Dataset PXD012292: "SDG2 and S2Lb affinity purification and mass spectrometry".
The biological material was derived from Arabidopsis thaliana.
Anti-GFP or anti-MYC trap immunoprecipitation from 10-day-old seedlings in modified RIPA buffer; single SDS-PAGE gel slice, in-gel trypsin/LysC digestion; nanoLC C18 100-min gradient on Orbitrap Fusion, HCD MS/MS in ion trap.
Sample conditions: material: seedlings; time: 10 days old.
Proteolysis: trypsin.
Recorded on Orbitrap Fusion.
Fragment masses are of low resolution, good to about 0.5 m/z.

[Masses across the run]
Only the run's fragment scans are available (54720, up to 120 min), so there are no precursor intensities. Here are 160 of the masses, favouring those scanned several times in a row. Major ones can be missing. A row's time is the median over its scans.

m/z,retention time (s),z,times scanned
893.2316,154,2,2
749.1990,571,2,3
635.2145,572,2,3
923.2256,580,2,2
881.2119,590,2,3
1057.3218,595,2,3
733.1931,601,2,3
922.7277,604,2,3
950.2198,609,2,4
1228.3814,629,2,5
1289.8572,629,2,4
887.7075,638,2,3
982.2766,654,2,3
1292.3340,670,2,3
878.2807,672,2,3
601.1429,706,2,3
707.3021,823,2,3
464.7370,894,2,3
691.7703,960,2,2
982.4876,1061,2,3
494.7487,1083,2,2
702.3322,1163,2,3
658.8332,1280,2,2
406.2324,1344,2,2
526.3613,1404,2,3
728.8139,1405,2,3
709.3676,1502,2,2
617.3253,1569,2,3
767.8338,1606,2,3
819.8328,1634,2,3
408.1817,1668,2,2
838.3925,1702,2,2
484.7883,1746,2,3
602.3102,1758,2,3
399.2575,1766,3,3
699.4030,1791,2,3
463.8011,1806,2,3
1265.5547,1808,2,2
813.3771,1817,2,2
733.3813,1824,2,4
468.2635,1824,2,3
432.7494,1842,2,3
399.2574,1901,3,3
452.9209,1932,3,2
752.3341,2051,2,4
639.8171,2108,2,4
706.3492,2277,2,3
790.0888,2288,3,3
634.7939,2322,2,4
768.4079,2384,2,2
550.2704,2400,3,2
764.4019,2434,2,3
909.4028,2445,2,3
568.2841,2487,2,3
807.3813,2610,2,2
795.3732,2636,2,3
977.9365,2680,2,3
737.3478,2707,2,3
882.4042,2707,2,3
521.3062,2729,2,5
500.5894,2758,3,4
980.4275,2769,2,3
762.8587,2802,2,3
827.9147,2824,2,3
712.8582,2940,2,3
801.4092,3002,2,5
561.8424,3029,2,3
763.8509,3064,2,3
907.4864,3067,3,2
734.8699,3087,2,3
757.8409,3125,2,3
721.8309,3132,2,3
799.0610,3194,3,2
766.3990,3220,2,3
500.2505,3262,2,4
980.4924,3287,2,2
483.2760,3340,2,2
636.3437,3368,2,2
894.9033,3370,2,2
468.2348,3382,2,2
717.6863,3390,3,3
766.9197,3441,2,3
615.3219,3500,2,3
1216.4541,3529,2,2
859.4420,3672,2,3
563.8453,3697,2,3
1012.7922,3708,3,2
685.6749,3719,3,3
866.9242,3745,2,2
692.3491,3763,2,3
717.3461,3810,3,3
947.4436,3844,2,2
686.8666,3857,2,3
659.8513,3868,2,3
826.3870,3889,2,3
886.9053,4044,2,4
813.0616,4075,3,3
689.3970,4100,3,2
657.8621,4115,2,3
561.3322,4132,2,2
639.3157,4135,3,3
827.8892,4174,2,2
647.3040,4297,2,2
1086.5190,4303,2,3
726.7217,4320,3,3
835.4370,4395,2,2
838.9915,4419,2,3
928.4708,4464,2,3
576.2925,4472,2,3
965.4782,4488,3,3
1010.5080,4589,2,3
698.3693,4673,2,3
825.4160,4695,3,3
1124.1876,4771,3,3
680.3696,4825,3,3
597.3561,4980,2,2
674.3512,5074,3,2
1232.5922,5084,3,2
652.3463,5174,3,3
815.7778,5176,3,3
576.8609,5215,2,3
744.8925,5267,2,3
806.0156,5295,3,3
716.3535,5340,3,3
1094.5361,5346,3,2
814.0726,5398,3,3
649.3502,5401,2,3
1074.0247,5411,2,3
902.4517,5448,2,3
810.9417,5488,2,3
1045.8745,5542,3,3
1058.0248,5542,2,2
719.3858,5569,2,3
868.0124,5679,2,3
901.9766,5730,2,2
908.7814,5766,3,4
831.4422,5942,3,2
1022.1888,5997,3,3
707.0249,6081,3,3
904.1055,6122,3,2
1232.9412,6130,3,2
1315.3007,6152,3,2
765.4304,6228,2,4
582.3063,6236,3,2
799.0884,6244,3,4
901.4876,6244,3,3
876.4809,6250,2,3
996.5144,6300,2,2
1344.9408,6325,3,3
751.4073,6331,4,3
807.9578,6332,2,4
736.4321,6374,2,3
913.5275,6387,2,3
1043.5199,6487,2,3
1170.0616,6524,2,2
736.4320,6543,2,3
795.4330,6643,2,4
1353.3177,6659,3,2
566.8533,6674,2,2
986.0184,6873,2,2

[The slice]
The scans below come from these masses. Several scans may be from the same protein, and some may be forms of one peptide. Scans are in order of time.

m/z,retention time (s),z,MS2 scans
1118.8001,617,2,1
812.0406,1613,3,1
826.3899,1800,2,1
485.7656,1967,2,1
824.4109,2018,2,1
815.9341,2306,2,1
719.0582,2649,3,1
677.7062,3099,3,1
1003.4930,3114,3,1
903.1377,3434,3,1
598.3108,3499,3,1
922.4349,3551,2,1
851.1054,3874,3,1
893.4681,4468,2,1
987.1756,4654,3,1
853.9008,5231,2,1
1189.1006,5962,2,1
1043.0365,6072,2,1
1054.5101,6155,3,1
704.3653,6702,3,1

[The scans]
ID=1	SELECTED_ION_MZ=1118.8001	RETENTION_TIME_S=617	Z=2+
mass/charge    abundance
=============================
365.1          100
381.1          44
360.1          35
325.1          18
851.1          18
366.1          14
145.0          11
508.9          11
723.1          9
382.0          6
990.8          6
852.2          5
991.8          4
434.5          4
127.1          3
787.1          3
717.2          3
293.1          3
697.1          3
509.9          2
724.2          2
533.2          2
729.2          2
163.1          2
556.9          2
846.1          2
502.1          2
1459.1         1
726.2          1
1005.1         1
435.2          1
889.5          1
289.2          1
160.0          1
Top candidate: no confident match

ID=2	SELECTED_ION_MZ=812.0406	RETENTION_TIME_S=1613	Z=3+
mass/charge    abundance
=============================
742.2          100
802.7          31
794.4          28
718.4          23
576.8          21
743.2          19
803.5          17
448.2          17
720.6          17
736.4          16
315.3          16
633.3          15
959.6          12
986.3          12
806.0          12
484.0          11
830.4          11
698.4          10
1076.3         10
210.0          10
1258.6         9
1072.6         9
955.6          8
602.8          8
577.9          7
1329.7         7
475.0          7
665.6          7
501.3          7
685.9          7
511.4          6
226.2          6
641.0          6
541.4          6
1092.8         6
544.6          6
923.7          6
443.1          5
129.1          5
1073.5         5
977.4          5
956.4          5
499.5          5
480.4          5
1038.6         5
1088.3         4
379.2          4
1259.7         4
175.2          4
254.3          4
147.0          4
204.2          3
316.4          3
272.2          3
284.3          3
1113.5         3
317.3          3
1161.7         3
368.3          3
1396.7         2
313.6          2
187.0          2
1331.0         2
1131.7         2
Top candidate: VPNQHC(+57.02)SQSMANEMALLAYNR
Match confidence: 0.80
Source protein: hypothetical protein (AT9943_LOCUS12217, A0A7G2ER83), if the peptide is right
Peak labels: 742.2 is b13++ or y13++; 802.7 is y7-H2O; 718.4 is b6-H2O; 803.5 is y7-H2O M+1; 736.4 is b6; 633.3 is y11++; 956.4 is b17++; 1038.6 is b9; 175.2 is y1; 272.2 is y2-NH3; 1396.7 is y12

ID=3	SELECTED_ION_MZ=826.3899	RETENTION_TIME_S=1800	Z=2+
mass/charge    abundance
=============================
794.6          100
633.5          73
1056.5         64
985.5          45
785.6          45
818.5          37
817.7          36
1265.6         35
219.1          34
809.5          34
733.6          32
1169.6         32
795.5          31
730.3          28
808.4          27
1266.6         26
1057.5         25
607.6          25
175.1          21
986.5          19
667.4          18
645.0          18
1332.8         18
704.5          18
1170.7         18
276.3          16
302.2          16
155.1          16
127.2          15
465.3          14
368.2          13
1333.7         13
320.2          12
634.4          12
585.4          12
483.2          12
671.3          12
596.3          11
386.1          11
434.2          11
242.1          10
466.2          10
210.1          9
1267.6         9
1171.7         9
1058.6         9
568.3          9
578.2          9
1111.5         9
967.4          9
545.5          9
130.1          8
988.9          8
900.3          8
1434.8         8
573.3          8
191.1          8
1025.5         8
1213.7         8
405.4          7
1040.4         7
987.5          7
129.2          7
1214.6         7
Top candidate: M(+15.99)ATYLASLNHEETR
Match confidence: 0.99
Source protein: Porphobilinogen deaminase, chloroplastic (HEMC, Q43316)
Peak labels: 1056.5 is y9; 985.5 is y8; 785.6 is y6; 817.7 is precursor-H2O++; 219.1 is b2; 1169.6 is y10; 1057.5 is y9 M+1; 175.1 is y1; 986.5 is y8 M+1; 667.4 is b6; 1332.8 is y11; 1170.7 is y10 M+1; 276.3 is y2; 302.2 is b3-H2O; 465.3 is b4-H2O; 1333.7 is y11 M+1; 320.2 is b3; 585.4 is y10++; 483.2 is b4; 671.3 is y5; 596.3 is b5; 568.3 is a5; 578.2 is b5-H2O; 191.1 is a2; 405.4 is y3

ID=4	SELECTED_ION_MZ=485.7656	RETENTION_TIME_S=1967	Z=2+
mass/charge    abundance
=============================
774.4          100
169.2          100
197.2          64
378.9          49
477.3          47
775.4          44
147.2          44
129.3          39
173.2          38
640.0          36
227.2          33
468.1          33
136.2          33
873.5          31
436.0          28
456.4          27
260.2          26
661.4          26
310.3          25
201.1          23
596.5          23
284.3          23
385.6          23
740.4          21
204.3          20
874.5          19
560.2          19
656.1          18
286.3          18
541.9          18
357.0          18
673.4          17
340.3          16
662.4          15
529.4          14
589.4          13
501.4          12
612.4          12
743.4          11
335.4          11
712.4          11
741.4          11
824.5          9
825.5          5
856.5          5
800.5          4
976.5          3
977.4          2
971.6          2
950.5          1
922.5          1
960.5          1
Top candidate: PVLTSYYK
Match confidence: 0.99
Source protein: Indole-3-acetic acid-amido synthetase GH3.17 (GH3.17, Q9FZ87) (or a close relative)
Peak labels: 774.4 is y6; 169.2 is a2; 197.2 is b2; 775.4 is y6 M+1; 147.2 is y1; 129.3 is y1-H2O; 136.2 is Imm-Y; 873.5 is y7; 661.4 is y5 or b6; 310.3 is b3 or y2; 874.5 is y7 M+1; 560.2 is y4; 824.5 is b7; 825.5 is b7 M+1; 856.5 is y7-NH3

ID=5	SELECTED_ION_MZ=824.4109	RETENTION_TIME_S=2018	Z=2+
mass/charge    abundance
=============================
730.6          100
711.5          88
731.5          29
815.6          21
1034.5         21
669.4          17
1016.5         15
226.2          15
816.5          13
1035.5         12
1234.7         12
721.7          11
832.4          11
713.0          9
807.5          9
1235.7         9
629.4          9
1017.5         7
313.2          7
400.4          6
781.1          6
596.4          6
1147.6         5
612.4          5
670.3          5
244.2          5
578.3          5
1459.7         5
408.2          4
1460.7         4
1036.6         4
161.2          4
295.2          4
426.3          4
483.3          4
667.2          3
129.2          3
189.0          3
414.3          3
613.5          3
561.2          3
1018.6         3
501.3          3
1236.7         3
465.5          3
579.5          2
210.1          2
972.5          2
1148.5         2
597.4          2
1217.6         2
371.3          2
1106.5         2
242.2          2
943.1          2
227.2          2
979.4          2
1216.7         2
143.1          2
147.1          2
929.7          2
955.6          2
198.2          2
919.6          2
Top candidate: IRGSISSNGNTGEEVK
Match confidence: 0.15
Next best: QDLGWESLSSDRVR, probability 0.10
The fragments do not clearly separate these candidates.
Peak labels (top candidate): 1034.5 is y10; 1016.5 is y10-H2O; 1035.5 is y10 M+1; 1234.7 is y12; 1235.7 is y12 M+1; 596.4 is b6-H2O; 129.2 is y1-H2O; 414.3 is b4; 1217.6 is y12-NH3; 242.2 is a2; 1216.7 is y12-H2O; 147.1 is y1

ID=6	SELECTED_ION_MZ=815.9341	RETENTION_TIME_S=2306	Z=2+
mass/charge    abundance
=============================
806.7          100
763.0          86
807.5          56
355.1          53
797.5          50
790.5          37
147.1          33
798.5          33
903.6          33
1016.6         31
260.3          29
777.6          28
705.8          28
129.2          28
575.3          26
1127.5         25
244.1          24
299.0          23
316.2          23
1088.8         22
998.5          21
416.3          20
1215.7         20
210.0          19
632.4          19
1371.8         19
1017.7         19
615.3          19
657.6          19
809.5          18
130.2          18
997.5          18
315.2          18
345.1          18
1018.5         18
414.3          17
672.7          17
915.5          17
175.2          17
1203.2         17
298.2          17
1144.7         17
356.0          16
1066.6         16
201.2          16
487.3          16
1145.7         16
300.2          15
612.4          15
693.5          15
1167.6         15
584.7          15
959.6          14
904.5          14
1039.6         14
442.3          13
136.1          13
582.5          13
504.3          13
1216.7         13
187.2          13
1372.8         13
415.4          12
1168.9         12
Top candidate: AASDAAQLISAKEDIK
Match confidence: 0.99
Source protein: L-ascorbate peroxidase T, chloroplastic (APXT, Q42593)
Peak labels: 806.7 is precursor-H2O++; 790.5 is y7; 147.1 is y1; 903.6 is y8; 1016.6 is y9; 260.3 is y2; 1127.5 is b12; 416.3 is b5; 1215.7 is y11; 632.4 is y5; 1371.8 is b14; 1017.7 is y9 M+1; 615.3 is b7; 345.1 is b4; 1144.7 is y10; 487.3 is b6 or y4-NH3; 904.5 is y8 M+1; 504.3 is y4; 1216.7 is y11 M+1; 1372.8 is b14 M+1

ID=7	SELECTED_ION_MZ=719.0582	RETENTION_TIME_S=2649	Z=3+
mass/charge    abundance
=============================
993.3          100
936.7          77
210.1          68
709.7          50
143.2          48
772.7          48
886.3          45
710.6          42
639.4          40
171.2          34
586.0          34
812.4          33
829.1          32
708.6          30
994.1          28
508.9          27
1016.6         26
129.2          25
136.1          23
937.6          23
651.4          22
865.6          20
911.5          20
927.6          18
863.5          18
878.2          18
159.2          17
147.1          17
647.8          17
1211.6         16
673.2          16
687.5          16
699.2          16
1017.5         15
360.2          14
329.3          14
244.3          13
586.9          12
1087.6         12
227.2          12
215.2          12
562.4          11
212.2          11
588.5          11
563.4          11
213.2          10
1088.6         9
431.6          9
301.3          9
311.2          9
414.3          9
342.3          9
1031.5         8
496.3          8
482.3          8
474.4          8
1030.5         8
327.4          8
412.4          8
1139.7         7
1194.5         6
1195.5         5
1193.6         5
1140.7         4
Top candidate: AVLTNIQAEKAPQEVTSEVK
Match confidence: 0.99
Source protein: Adenylate kinase 4 (ADK1, O82514)
Peak labels: 993.3 is y18++; 936.7 is y17++; 143.2 is a2; 772.7 is y14++; 886.3 is y16++; 171.2 is b2; 829.1 is y15++; 708.6 is y13++; 508.9 is y9++; 1016.6 is y9; 927.6 is y17-H2O++; 147.1 is y1; 673.2 is y12++; 1017.5 is y9 M+1; 1087.6 is y10; 1088.6 is y10 M+1; 482.3 is b5-NH3; 1139.7 is b11; 1140.7 is b11 M+1

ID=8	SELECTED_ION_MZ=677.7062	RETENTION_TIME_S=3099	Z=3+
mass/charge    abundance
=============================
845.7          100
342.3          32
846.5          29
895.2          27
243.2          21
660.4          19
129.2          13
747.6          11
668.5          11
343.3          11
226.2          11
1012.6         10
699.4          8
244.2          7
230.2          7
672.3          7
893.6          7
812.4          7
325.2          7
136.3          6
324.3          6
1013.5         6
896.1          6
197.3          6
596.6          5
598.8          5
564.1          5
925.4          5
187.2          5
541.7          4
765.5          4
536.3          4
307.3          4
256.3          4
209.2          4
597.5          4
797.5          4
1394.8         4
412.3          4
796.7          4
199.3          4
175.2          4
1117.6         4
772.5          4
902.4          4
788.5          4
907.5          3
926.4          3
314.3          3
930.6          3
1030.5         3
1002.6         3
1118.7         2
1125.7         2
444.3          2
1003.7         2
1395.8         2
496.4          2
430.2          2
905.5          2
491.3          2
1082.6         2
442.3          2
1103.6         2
Top candidate: NKVPVVNYDDVKPFIQR
Match confidence: 0.99
Source protein: Indole-3-acetic acid-amido synthetase GH3.17 (GH3.17, Q9FZ87)
Peak labels: 845.7 is y14++; 342.3 is b3; 895.2 is y15++; 243.2 is b2; 660.4 is y5; 747.6 is y12++; 226.2 is b2-NH3; 1012.6 is b9-NH3; 325.2 is b3-NH3; 136.3 is Imm-Y; 324.3 is b3-H2O; 1013.5 is b9-NH3 M+1; 1394.8 is y11; 175.2 is y1; 1117.6 is y9; 788.5 is y6; 314.3 is a3; 1002.6 is y8; 1118.7 is y9 M+1; 1395.8 is y11 M+1

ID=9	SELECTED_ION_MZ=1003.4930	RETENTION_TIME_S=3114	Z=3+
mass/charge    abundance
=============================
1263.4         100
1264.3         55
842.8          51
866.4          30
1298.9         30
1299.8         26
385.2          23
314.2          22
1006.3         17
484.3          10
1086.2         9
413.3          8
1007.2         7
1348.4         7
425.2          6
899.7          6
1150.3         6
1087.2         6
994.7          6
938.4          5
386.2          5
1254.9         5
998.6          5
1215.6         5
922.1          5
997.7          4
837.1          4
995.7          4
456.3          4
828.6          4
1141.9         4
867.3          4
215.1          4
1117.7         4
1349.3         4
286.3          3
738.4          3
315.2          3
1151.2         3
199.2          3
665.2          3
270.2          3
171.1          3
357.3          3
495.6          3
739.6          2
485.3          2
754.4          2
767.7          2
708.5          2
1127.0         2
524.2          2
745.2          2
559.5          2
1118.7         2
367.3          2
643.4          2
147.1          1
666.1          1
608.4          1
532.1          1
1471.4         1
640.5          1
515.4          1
Top candidate: VDVVAPEQC(+57.02)PEEGRLPDAGPPSPADHLR
Match confidence: 0.99
Source protein: L-ascorbate peroxidase T, chloroplastic (APXT, Q42593)
Peak labels: 1263.4 is y23++; 842.8 is y23+++; 866.4 is y24+++; 1298.9 is y24++; 385.2 is a4; 314.2 is b3; 1006.3 is y19++; 484.3 is b5; 1086.2 is y20++; 413.3 is b4; 1348.4 is y25++; 425.2 is y3; 1150.3 is y21++; 1215.6 is y12-NH3; 456.3 is a5; 828.6 is y16++; 215.1 is b2; 1117.7 is y11; 286.3 is a3; 270.2 is y2-H2O; 485.3 is b5 M+1; 1118.7 is y11 M+1

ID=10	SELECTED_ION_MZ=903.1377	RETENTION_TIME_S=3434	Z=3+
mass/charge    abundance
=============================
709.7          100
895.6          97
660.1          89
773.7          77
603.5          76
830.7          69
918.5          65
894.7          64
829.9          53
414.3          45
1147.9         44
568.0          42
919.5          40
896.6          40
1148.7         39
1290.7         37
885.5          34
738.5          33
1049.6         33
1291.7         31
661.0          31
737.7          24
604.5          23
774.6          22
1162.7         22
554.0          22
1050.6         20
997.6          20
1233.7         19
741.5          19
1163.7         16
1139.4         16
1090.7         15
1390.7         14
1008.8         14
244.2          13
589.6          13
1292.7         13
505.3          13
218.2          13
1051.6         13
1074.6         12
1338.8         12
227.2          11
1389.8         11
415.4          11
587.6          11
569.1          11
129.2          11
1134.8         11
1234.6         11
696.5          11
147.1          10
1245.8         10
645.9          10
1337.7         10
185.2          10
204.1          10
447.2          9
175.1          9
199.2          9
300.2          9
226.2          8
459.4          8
Top candidate: RLVAYHEAGHALVGALMPEYDPVAK
Match confidence: 0.99
Source protein: ATP-dependent zinc metalloprotease FTSH 5, chloroplastic (FTSH5, Q9FH02) (or a close relative)
Peak labels: 709.7 is b13++; 895.6 is b17++; 660.1 is b12++; 773.7 is b15++; 603.5 is b5 or b11++; 918.5 is y8; 829.9 is b16++; 414.3 is y4; 1147.9 is b21++; 568.0 is b10++; 919.5 is y8 M+1; 1290.7 is y12; 1049.6 is y9; 1291.7 is y12 M+1; 1162.7 is y10; 554.0 is b16+++; 1050.6 is y9 M+1; 997.6 is b9; 1233.7 is y11; 1163.7 is y10 M+1; 1008.8 is b19++; 218.2 is y2; 1389.8 is y13; 415.4 is y4 M+1; 129.2 is a1 or y1-H2O; 1134.8 is y21++; 1234.6 is y11 M+1; 147.1 is y1; 1245.8 is b23++; 645.9 is y12++; 185.2 is b3++; 300.2 is y3-NH3

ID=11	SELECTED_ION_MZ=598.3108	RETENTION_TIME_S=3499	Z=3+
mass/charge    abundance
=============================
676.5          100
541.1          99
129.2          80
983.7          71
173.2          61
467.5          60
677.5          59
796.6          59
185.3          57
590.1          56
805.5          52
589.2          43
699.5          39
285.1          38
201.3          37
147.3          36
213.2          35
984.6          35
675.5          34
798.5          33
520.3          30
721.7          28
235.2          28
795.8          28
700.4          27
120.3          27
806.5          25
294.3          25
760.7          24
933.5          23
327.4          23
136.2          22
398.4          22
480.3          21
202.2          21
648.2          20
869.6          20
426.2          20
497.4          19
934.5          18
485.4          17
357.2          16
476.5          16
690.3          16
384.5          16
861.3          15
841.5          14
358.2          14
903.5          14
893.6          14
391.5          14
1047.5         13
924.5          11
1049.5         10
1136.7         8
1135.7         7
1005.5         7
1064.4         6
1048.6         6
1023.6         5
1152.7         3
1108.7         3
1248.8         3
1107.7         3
Top candidate: no reliable match

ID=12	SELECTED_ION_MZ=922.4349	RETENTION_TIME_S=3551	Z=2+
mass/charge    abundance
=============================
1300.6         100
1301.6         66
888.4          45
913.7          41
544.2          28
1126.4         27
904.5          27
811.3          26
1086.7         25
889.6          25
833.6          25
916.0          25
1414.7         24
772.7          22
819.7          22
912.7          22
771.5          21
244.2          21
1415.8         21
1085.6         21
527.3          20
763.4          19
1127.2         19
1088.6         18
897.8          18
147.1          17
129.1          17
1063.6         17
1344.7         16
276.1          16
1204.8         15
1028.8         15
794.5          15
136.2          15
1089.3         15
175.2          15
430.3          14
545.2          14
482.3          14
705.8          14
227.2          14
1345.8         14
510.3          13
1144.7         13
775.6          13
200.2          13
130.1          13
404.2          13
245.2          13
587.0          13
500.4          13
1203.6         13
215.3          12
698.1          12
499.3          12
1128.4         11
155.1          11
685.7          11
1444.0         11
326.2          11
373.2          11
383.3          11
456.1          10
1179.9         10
Top candidate: GPFQNPDSISAYYQTR
Match confidence: 0.99
Source protein: Translation initiation factor eIF2B subunit alpha (At1g72340, A0A1P8AVS2)
Peak labels: 1300.6 is y11; 1301.6 is y11 M+1; 888.4 is y7; 913.7 is precursor-H2O++; 544.2 is b5; 889.6 is y7 M+1; 1414.7 is y12; 1415.8 is y12 M+1; 527.3 is b5-NH3; 1088.6 is y9; 276.1 is y2; 136.2 is Imm-Y; 175.2 is y1; 430.3 is b4; 404.2 is y3; 1203.6 is y10; 155.1 is b2

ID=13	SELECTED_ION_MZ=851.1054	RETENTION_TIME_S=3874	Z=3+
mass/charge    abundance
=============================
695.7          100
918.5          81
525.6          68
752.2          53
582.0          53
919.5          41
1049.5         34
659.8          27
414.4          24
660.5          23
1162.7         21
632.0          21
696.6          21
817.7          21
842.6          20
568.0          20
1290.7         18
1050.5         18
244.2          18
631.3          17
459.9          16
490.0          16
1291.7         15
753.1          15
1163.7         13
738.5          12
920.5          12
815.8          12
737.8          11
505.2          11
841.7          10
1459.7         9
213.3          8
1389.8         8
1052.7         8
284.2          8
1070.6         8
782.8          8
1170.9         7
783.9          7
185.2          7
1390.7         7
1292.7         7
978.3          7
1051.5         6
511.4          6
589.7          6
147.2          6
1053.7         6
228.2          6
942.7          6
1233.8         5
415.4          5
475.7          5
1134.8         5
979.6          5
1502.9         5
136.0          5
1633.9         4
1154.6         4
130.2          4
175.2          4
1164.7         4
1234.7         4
Compared with scan 10, this peptide measures about 156.10 Da lighter. Recurring here: scan 10's y1, y4, y8, y12 and y21++. Moved by the same mass, divided by the ion's charge: that scan's b10++ to 490.0 (b9++ here), b13++ to 631.3 (b12++ here), b17++ to 817.7 (b16++ here).
Top candidate: LVAYHEAGHALVGALMPEYDPVAK
Match confidence: 0.99
Source protein: ATP-dependent zinc metalloprotease FTSH 5, chloroplastic (FTSH5, Q9FH02) (or a close relative)
Peak labels: 695.7 is y13++ or b14++; 918.5 is y8; 525.6 is b10++ or y9++; 752.2 is y14++ or b15++; 582.0 is b11++ or y10++; 919.5 is y8 M+1; 1049.5 is y9 or b10; 659.8 is b13++; 414.4 is y4; 1162.7 is y10 or b11; 817.7 is b16++; 1290.7 is y12; 631.3 is b12++; 459.9 is y8++; 490.0 is b9++; 1291.7 is y12 M+1; 213.3 is b2; 1389.8 is y13 or b14; 284.2 is b3; 185.2 is a2; 511.4 is y5-H2O; 147.2 is y1; 415.4 is y4 M+1; 1134.8 is y21++; 136.0 is Imm-Y; 1633.9 is b16; 130.2 is y1-NH3

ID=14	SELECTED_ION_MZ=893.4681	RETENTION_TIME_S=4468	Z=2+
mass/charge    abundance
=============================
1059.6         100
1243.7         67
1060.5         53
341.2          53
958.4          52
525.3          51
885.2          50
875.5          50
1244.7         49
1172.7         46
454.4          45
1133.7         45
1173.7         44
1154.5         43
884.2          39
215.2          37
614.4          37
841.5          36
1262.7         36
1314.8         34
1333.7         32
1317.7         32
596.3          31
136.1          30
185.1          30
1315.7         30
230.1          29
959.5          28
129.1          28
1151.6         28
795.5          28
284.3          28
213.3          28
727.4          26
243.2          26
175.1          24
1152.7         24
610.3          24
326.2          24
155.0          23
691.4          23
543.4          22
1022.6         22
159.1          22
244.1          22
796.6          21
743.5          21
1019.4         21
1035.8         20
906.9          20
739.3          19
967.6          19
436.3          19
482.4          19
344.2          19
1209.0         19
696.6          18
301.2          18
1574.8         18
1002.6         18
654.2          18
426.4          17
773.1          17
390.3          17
Top candidate: ELTQAAITYVDVYTAK
Match confidence: 0.99
Source protein: GDSL esterase/lipase At5g14450 (At5g14450, Q9LY84)
Peak labels: 1059.6 is y9; 1243.7 is y11; 1060.5 is y9 M+1; 958.4 is y8; 525.3 is b5-H2O; 1244.7 is y11 M+1; 1172.7 is y10; 884.2 is precursor-H2O++; 215.2 is a2; 614.4 is b6; 1314.8 is y12; 596.3 is b6-H2O; 136.1 is Imm-Y; 1315.7 is y12 M+1; 959.5 is y8 M+1; 129.1 is y1-H2O; 795.5 is y7; 727.4 is b7; 243.2 is b2; 326.2 is b3-H2O; 543.4 is b5; 482.4 is y4; 344.2 is b3; 696.6 is y6; 301.2 is y3-H2O

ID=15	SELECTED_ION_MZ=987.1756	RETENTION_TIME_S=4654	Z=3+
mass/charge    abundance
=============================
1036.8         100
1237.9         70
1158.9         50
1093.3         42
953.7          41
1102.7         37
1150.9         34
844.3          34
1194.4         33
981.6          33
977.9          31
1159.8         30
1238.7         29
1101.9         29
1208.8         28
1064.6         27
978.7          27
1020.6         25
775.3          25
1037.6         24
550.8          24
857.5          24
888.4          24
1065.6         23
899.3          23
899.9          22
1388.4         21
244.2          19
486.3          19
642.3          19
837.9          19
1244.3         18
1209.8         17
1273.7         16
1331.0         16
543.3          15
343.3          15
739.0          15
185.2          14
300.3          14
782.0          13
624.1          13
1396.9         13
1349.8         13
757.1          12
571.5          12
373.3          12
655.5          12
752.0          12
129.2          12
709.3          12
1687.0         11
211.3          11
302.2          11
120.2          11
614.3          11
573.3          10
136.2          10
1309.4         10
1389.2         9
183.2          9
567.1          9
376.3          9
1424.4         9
Top candidate: IADGESSDIVSAQPITELLTSSGTSAGKPK
Match confidence: 0.90
Source protein: Indole-3-acetic acid-amido synthetase GH3.17 (GH3.17, Q9FZ87)
Peak labels: 1036.8 is y21++; 1237.9 is y25++; 1093.3 is y22++; 1150.9 is y23++; 844.3 is y17++; 1194.4 is y24++; 981.6 is precursor-H2O+++; 1064.6 is b21++; 1020.6 is y11; 775.3 is b8; 857.5 is b17++; 888.4 is b9; 1388.4 is y28++; 244.2 is y2; 486.3 is b5; 642.3 is b7-H2O; 1273.7 is b13; 1331.0 is y27++; 739.0 is y15++; 185.2 is b2; 300.3 is b3; 624.1 is y13++; 1349.8 is b28-H2O++; 373.3 is y8++; 129.2 is y1-H2O; 1687.0 is y17; 573.3 is b6

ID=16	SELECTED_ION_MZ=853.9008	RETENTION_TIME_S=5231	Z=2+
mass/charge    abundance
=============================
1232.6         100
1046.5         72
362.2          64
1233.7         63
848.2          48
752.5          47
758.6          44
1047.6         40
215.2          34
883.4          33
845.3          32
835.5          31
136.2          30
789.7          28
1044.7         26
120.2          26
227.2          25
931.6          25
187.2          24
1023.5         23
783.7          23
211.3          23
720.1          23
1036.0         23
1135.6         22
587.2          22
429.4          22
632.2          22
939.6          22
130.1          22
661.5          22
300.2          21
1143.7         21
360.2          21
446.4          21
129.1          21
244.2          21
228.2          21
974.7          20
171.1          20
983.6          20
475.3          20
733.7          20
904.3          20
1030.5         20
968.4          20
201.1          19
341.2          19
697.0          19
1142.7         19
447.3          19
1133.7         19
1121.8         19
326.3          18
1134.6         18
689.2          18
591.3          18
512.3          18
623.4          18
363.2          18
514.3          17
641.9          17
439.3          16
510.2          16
Top candidate: VDFIWYYEDVETK
Match confidence: 0.99
Source protein: Uncharacterized protein At4g14100 (At4g14100, Q67YC9)
Peak labels: 1232.6 is y9; 1046.5 is y8; 362.2 is b3; 1233.7 is y9 M+1; 1047.6 is y8 M+1; 215.2 is b2; 883.4 is y7; 845.3 is precursor-H2O++; 136.2 is Imm-Y; 120.2 is Imm-F; 187.2 is a2; 130.1 is y1-NH3; 661.5 is b5; 129.1 is y1-H2O; 475.3 is b4; 591.3 is y5; 363.2 is b3 M+1

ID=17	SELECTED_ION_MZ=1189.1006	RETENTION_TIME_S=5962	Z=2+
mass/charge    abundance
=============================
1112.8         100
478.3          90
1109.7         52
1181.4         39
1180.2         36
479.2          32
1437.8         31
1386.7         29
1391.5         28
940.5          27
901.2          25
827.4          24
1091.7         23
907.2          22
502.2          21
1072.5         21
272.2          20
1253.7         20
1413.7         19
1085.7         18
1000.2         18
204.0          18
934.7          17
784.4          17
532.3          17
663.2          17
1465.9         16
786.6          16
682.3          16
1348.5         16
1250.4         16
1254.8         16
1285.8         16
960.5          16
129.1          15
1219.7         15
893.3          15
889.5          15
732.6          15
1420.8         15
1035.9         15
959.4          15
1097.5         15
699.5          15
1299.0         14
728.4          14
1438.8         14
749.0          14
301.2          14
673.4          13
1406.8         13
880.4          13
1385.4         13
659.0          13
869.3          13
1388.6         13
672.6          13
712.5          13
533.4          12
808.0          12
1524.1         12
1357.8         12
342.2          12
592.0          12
Top candidate: RDDDLLVLPTDAALFEDPSFK
Match confidence: 0.99
Source protein: L-ascorbate peroxidase T, chloroplastic (APXT, Q42593)
Peak labels: 478.3 is y4; 1180.2 is precursor-H2O++; 479.2 is y4 M+1; 1437.8 is y13; 940.5 is b8; 827.4 is b7; 502.2 is b4; 272.2 is b2; 1253.7 is b11; 1254.8 is b11 M+1; 129.1 is a1 or y1-H2O; 728.4 is b6; 1438.8 is y13 M+1

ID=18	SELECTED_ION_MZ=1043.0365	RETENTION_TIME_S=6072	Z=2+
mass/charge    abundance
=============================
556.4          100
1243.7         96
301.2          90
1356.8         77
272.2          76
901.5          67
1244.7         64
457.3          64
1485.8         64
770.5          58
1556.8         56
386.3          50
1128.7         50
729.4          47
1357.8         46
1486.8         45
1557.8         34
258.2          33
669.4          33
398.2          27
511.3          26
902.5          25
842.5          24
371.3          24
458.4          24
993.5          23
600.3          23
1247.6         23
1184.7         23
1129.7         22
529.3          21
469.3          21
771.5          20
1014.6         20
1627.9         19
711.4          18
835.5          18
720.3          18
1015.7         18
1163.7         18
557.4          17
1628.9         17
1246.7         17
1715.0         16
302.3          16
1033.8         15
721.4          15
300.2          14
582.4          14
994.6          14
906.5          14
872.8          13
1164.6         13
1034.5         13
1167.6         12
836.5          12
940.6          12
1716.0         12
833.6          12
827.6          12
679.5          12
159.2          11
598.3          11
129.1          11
Top candidate: AGELSAAEIDNLMTIVANPR
Match confidence: 0.99
Source protein: Small ribosomal subunit protein uS13z/uS13y/uS13x (RPS18A, P34788)
Peak labels: 556.4 is y5; 1243.7 is y11; 1356.8 is y12; 272.2 is y2; 901.5 is y8; 1244.7 is y11 M+1; 457.3 is y4; 1485.8 is y13; 770.5 is y7; 1556.8 is y14; 386.3 is y3; 1128.7 is y10; 729.4 is b8; 1357.8 is y12 M+1; 1486.8 is y13 M+1; 1557.8 is y14 M+1; 258.2 is b3; 669.4 is y6; 511.3 is b6-H2O; 902.5 is y8 M+1; 842.5 is b9; 371.3 is b4; 600.3 is b7; 1184.7 is b12; 1129.7 is y10 M+1; 529.3 is b6; 771.5 is y7 M+1; 1014.6 is y9; 1627.9 is y15; 711.4 is b8-H2O; 557.4 is y5 M+1; 1628.9 is b16; 1715.0 is y16; 582.4 is b7-H2O; 1167.6 is b12-NH3; 1716.0 is y16 M+1; 129.1 is b2

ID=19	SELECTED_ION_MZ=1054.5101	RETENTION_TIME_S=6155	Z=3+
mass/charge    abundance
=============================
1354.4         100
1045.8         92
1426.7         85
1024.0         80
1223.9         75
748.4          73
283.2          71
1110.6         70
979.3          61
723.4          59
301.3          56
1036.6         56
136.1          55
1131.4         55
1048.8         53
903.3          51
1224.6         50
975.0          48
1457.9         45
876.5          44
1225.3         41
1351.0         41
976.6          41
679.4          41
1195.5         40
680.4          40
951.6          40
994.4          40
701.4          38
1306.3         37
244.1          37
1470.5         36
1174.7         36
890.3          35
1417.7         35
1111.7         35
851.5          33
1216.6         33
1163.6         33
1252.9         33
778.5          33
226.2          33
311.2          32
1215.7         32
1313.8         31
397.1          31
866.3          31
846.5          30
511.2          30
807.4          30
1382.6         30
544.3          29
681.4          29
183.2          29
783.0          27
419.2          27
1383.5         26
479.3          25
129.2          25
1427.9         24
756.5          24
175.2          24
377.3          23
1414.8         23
Top candidate: YFSGPYGEDVVFVANDWHTALLPC(+57.02)YLK
Match confidence: 0.90
Source protein: Granule-bound starch synthase 1, chloroplastic/amyloplastic (GBSS1, Q9MAQ0)
Peak labels: 1354.4 is y23++; 1426.7 is y25++; 1024.0 is y17++; 283.2 is a2; 136.1 is Imm-Y; 1131.4 is y19++; 1048.8 is precursor-H2O+++; 903.3 is y23+++; 1224.6 is y21++; 1195.5 is y20++; 851.5 is y14++; 311.2 is b2; 1215.7 is y10; 1382.6 is y24++; 544.3 is y13+++; 129.2 is y1-H2O

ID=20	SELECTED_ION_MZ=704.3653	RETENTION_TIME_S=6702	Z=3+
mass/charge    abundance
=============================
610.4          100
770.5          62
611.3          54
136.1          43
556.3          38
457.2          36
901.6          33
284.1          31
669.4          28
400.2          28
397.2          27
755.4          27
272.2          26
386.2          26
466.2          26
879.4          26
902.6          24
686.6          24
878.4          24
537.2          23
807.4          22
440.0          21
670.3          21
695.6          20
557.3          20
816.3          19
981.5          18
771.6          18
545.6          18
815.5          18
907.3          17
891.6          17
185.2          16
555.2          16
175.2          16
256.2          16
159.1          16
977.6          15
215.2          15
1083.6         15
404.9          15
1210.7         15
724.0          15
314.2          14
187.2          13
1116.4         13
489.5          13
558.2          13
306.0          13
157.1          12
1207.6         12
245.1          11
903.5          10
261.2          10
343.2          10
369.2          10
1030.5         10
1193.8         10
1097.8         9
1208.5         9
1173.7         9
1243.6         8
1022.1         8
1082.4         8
Relative to scan 18, the neutral mass is about 26.02 Da heavier. Shared peaks include scan 18's y2, y3, y4, y5, y6, y7, y8 and y11. Shifted by that mass: that scan's b3 to 284.1, b4 to 397.2, b6 to 555.2, b8 to 755.4, b12 to 1210.7.
Top candidate: (+26.02)-AGELSAAEIDNLMTIVANPR
Match confidence: 0.80
Source protein: Small ribosomal subunit protein uS13z/uS13y/uS13x (RPS18A, P34788), if the peptide is right
Peak labels: 770.5 is y7; 556.3 is y5; 457.2 is y4; 901.6 is y8; 284.1 is b3; 669.4 is y6; 397.2 is b4; 755.4 is b8; 272.2 is y2; 386.2 is y3; 466.2 is b5-H2O; 902.6 is y8 M+1; 537.2 is b6-H2O; 771.6 is y7 M+1; 555.2 is b6; 175.2 is y1; 256.2 is a3; 1210.7 is b12; 157.1 is y1-H2O; 369.2 is y3-NH3 or a4; 1243.6 is y11

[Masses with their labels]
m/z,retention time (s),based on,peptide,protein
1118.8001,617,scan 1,unassigned,-
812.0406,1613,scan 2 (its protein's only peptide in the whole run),VPNQHC(+57.02)SQSMANEMALLAYNR (uncertain),"hypothetical protein (A0A7G2ER83), if the peptide is right (rests on one peptide)"
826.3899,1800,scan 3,M(+15.99)ATYLASLNHEETR,HEMC
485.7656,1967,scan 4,PVLTSYYK,GH3.17 (or a close relative)
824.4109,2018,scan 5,IRGSISSNGNTGEEVK (only a guess),-
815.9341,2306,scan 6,AASDAAQLISAKEDIK,APXT
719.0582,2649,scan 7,AVLTNIQAEKAPQEVTSEVK,ADK1
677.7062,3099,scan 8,NKVPVVNYDDVKPFIQR,GH3.17
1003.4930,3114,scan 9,VDVVAPEQC(+57.02)PEEGRLPDAGPPSPADHLR,APXT
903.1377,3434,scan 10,RLVAYHEAGHALVGALMPEYDPVAK,FTSH5 (or a close relative)
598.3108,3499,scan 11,unassigned,-
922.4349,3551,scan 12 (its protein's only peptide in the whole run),GPFQNPDSISAYYQTR,Translation initiation factor eIF2B subunit alpha (A0A1P8AVS2) (rests on one peptide)
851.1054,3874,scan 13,LVAYHEAGHALVGALMPEYDPVAK,FTSH5 (or a close relative)
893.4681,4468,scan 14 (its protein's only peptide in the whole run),ELTQAAITYVDVYTAK,At5g14450 (rests on one peptide)
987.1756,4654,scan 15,IADGESSDIVSAQPITELLTSSGTSAGKPK,GH3.17
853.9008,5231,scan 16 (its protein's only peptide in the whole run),VDFIWYYEDVETK,At4g14100 (rests on one peptide)
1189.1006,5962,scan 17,RDDDLLVLPTDAALFEDPSFK,APXT
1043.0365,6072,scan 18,AGELSAAEIDNLMTIVANPR,RPS18A
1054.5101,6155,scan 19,YFSGPYGEDVVFVANDWHTALLPC(+57.02)YLK,GBSS1
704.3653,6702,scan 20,(+26.02)-AGELSAAEIDNLMTIVANPR (uncertain),"RPS18A, if the peptide is right"

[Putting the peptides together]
- Scans 4, 8 and 15: 3 peptides of Indole-3-acetic acid-amido synthetase GH3.17 (GH3.17, Q9FZ87). These scans cover residues 62-108 and 163-170 of its 609 residues. 1 of the peptides could also come from a close relative.
- Scans 6, 9 and 17: 3 peptides of L-ascorbate peroxidase T, chloroplastic (APXT, Q42593). These scans cover residues 79-94, 194-221 and 292-312 of its 426 residues.
- Scans 10 and 13: 2 peptides of ATP-dependent zinc metalloprotease FTSH 5, chloroplastic (FTSH5, Q9FH02). These scans cover residues 507-531 of its 704 residues. Each could also come from a close relative.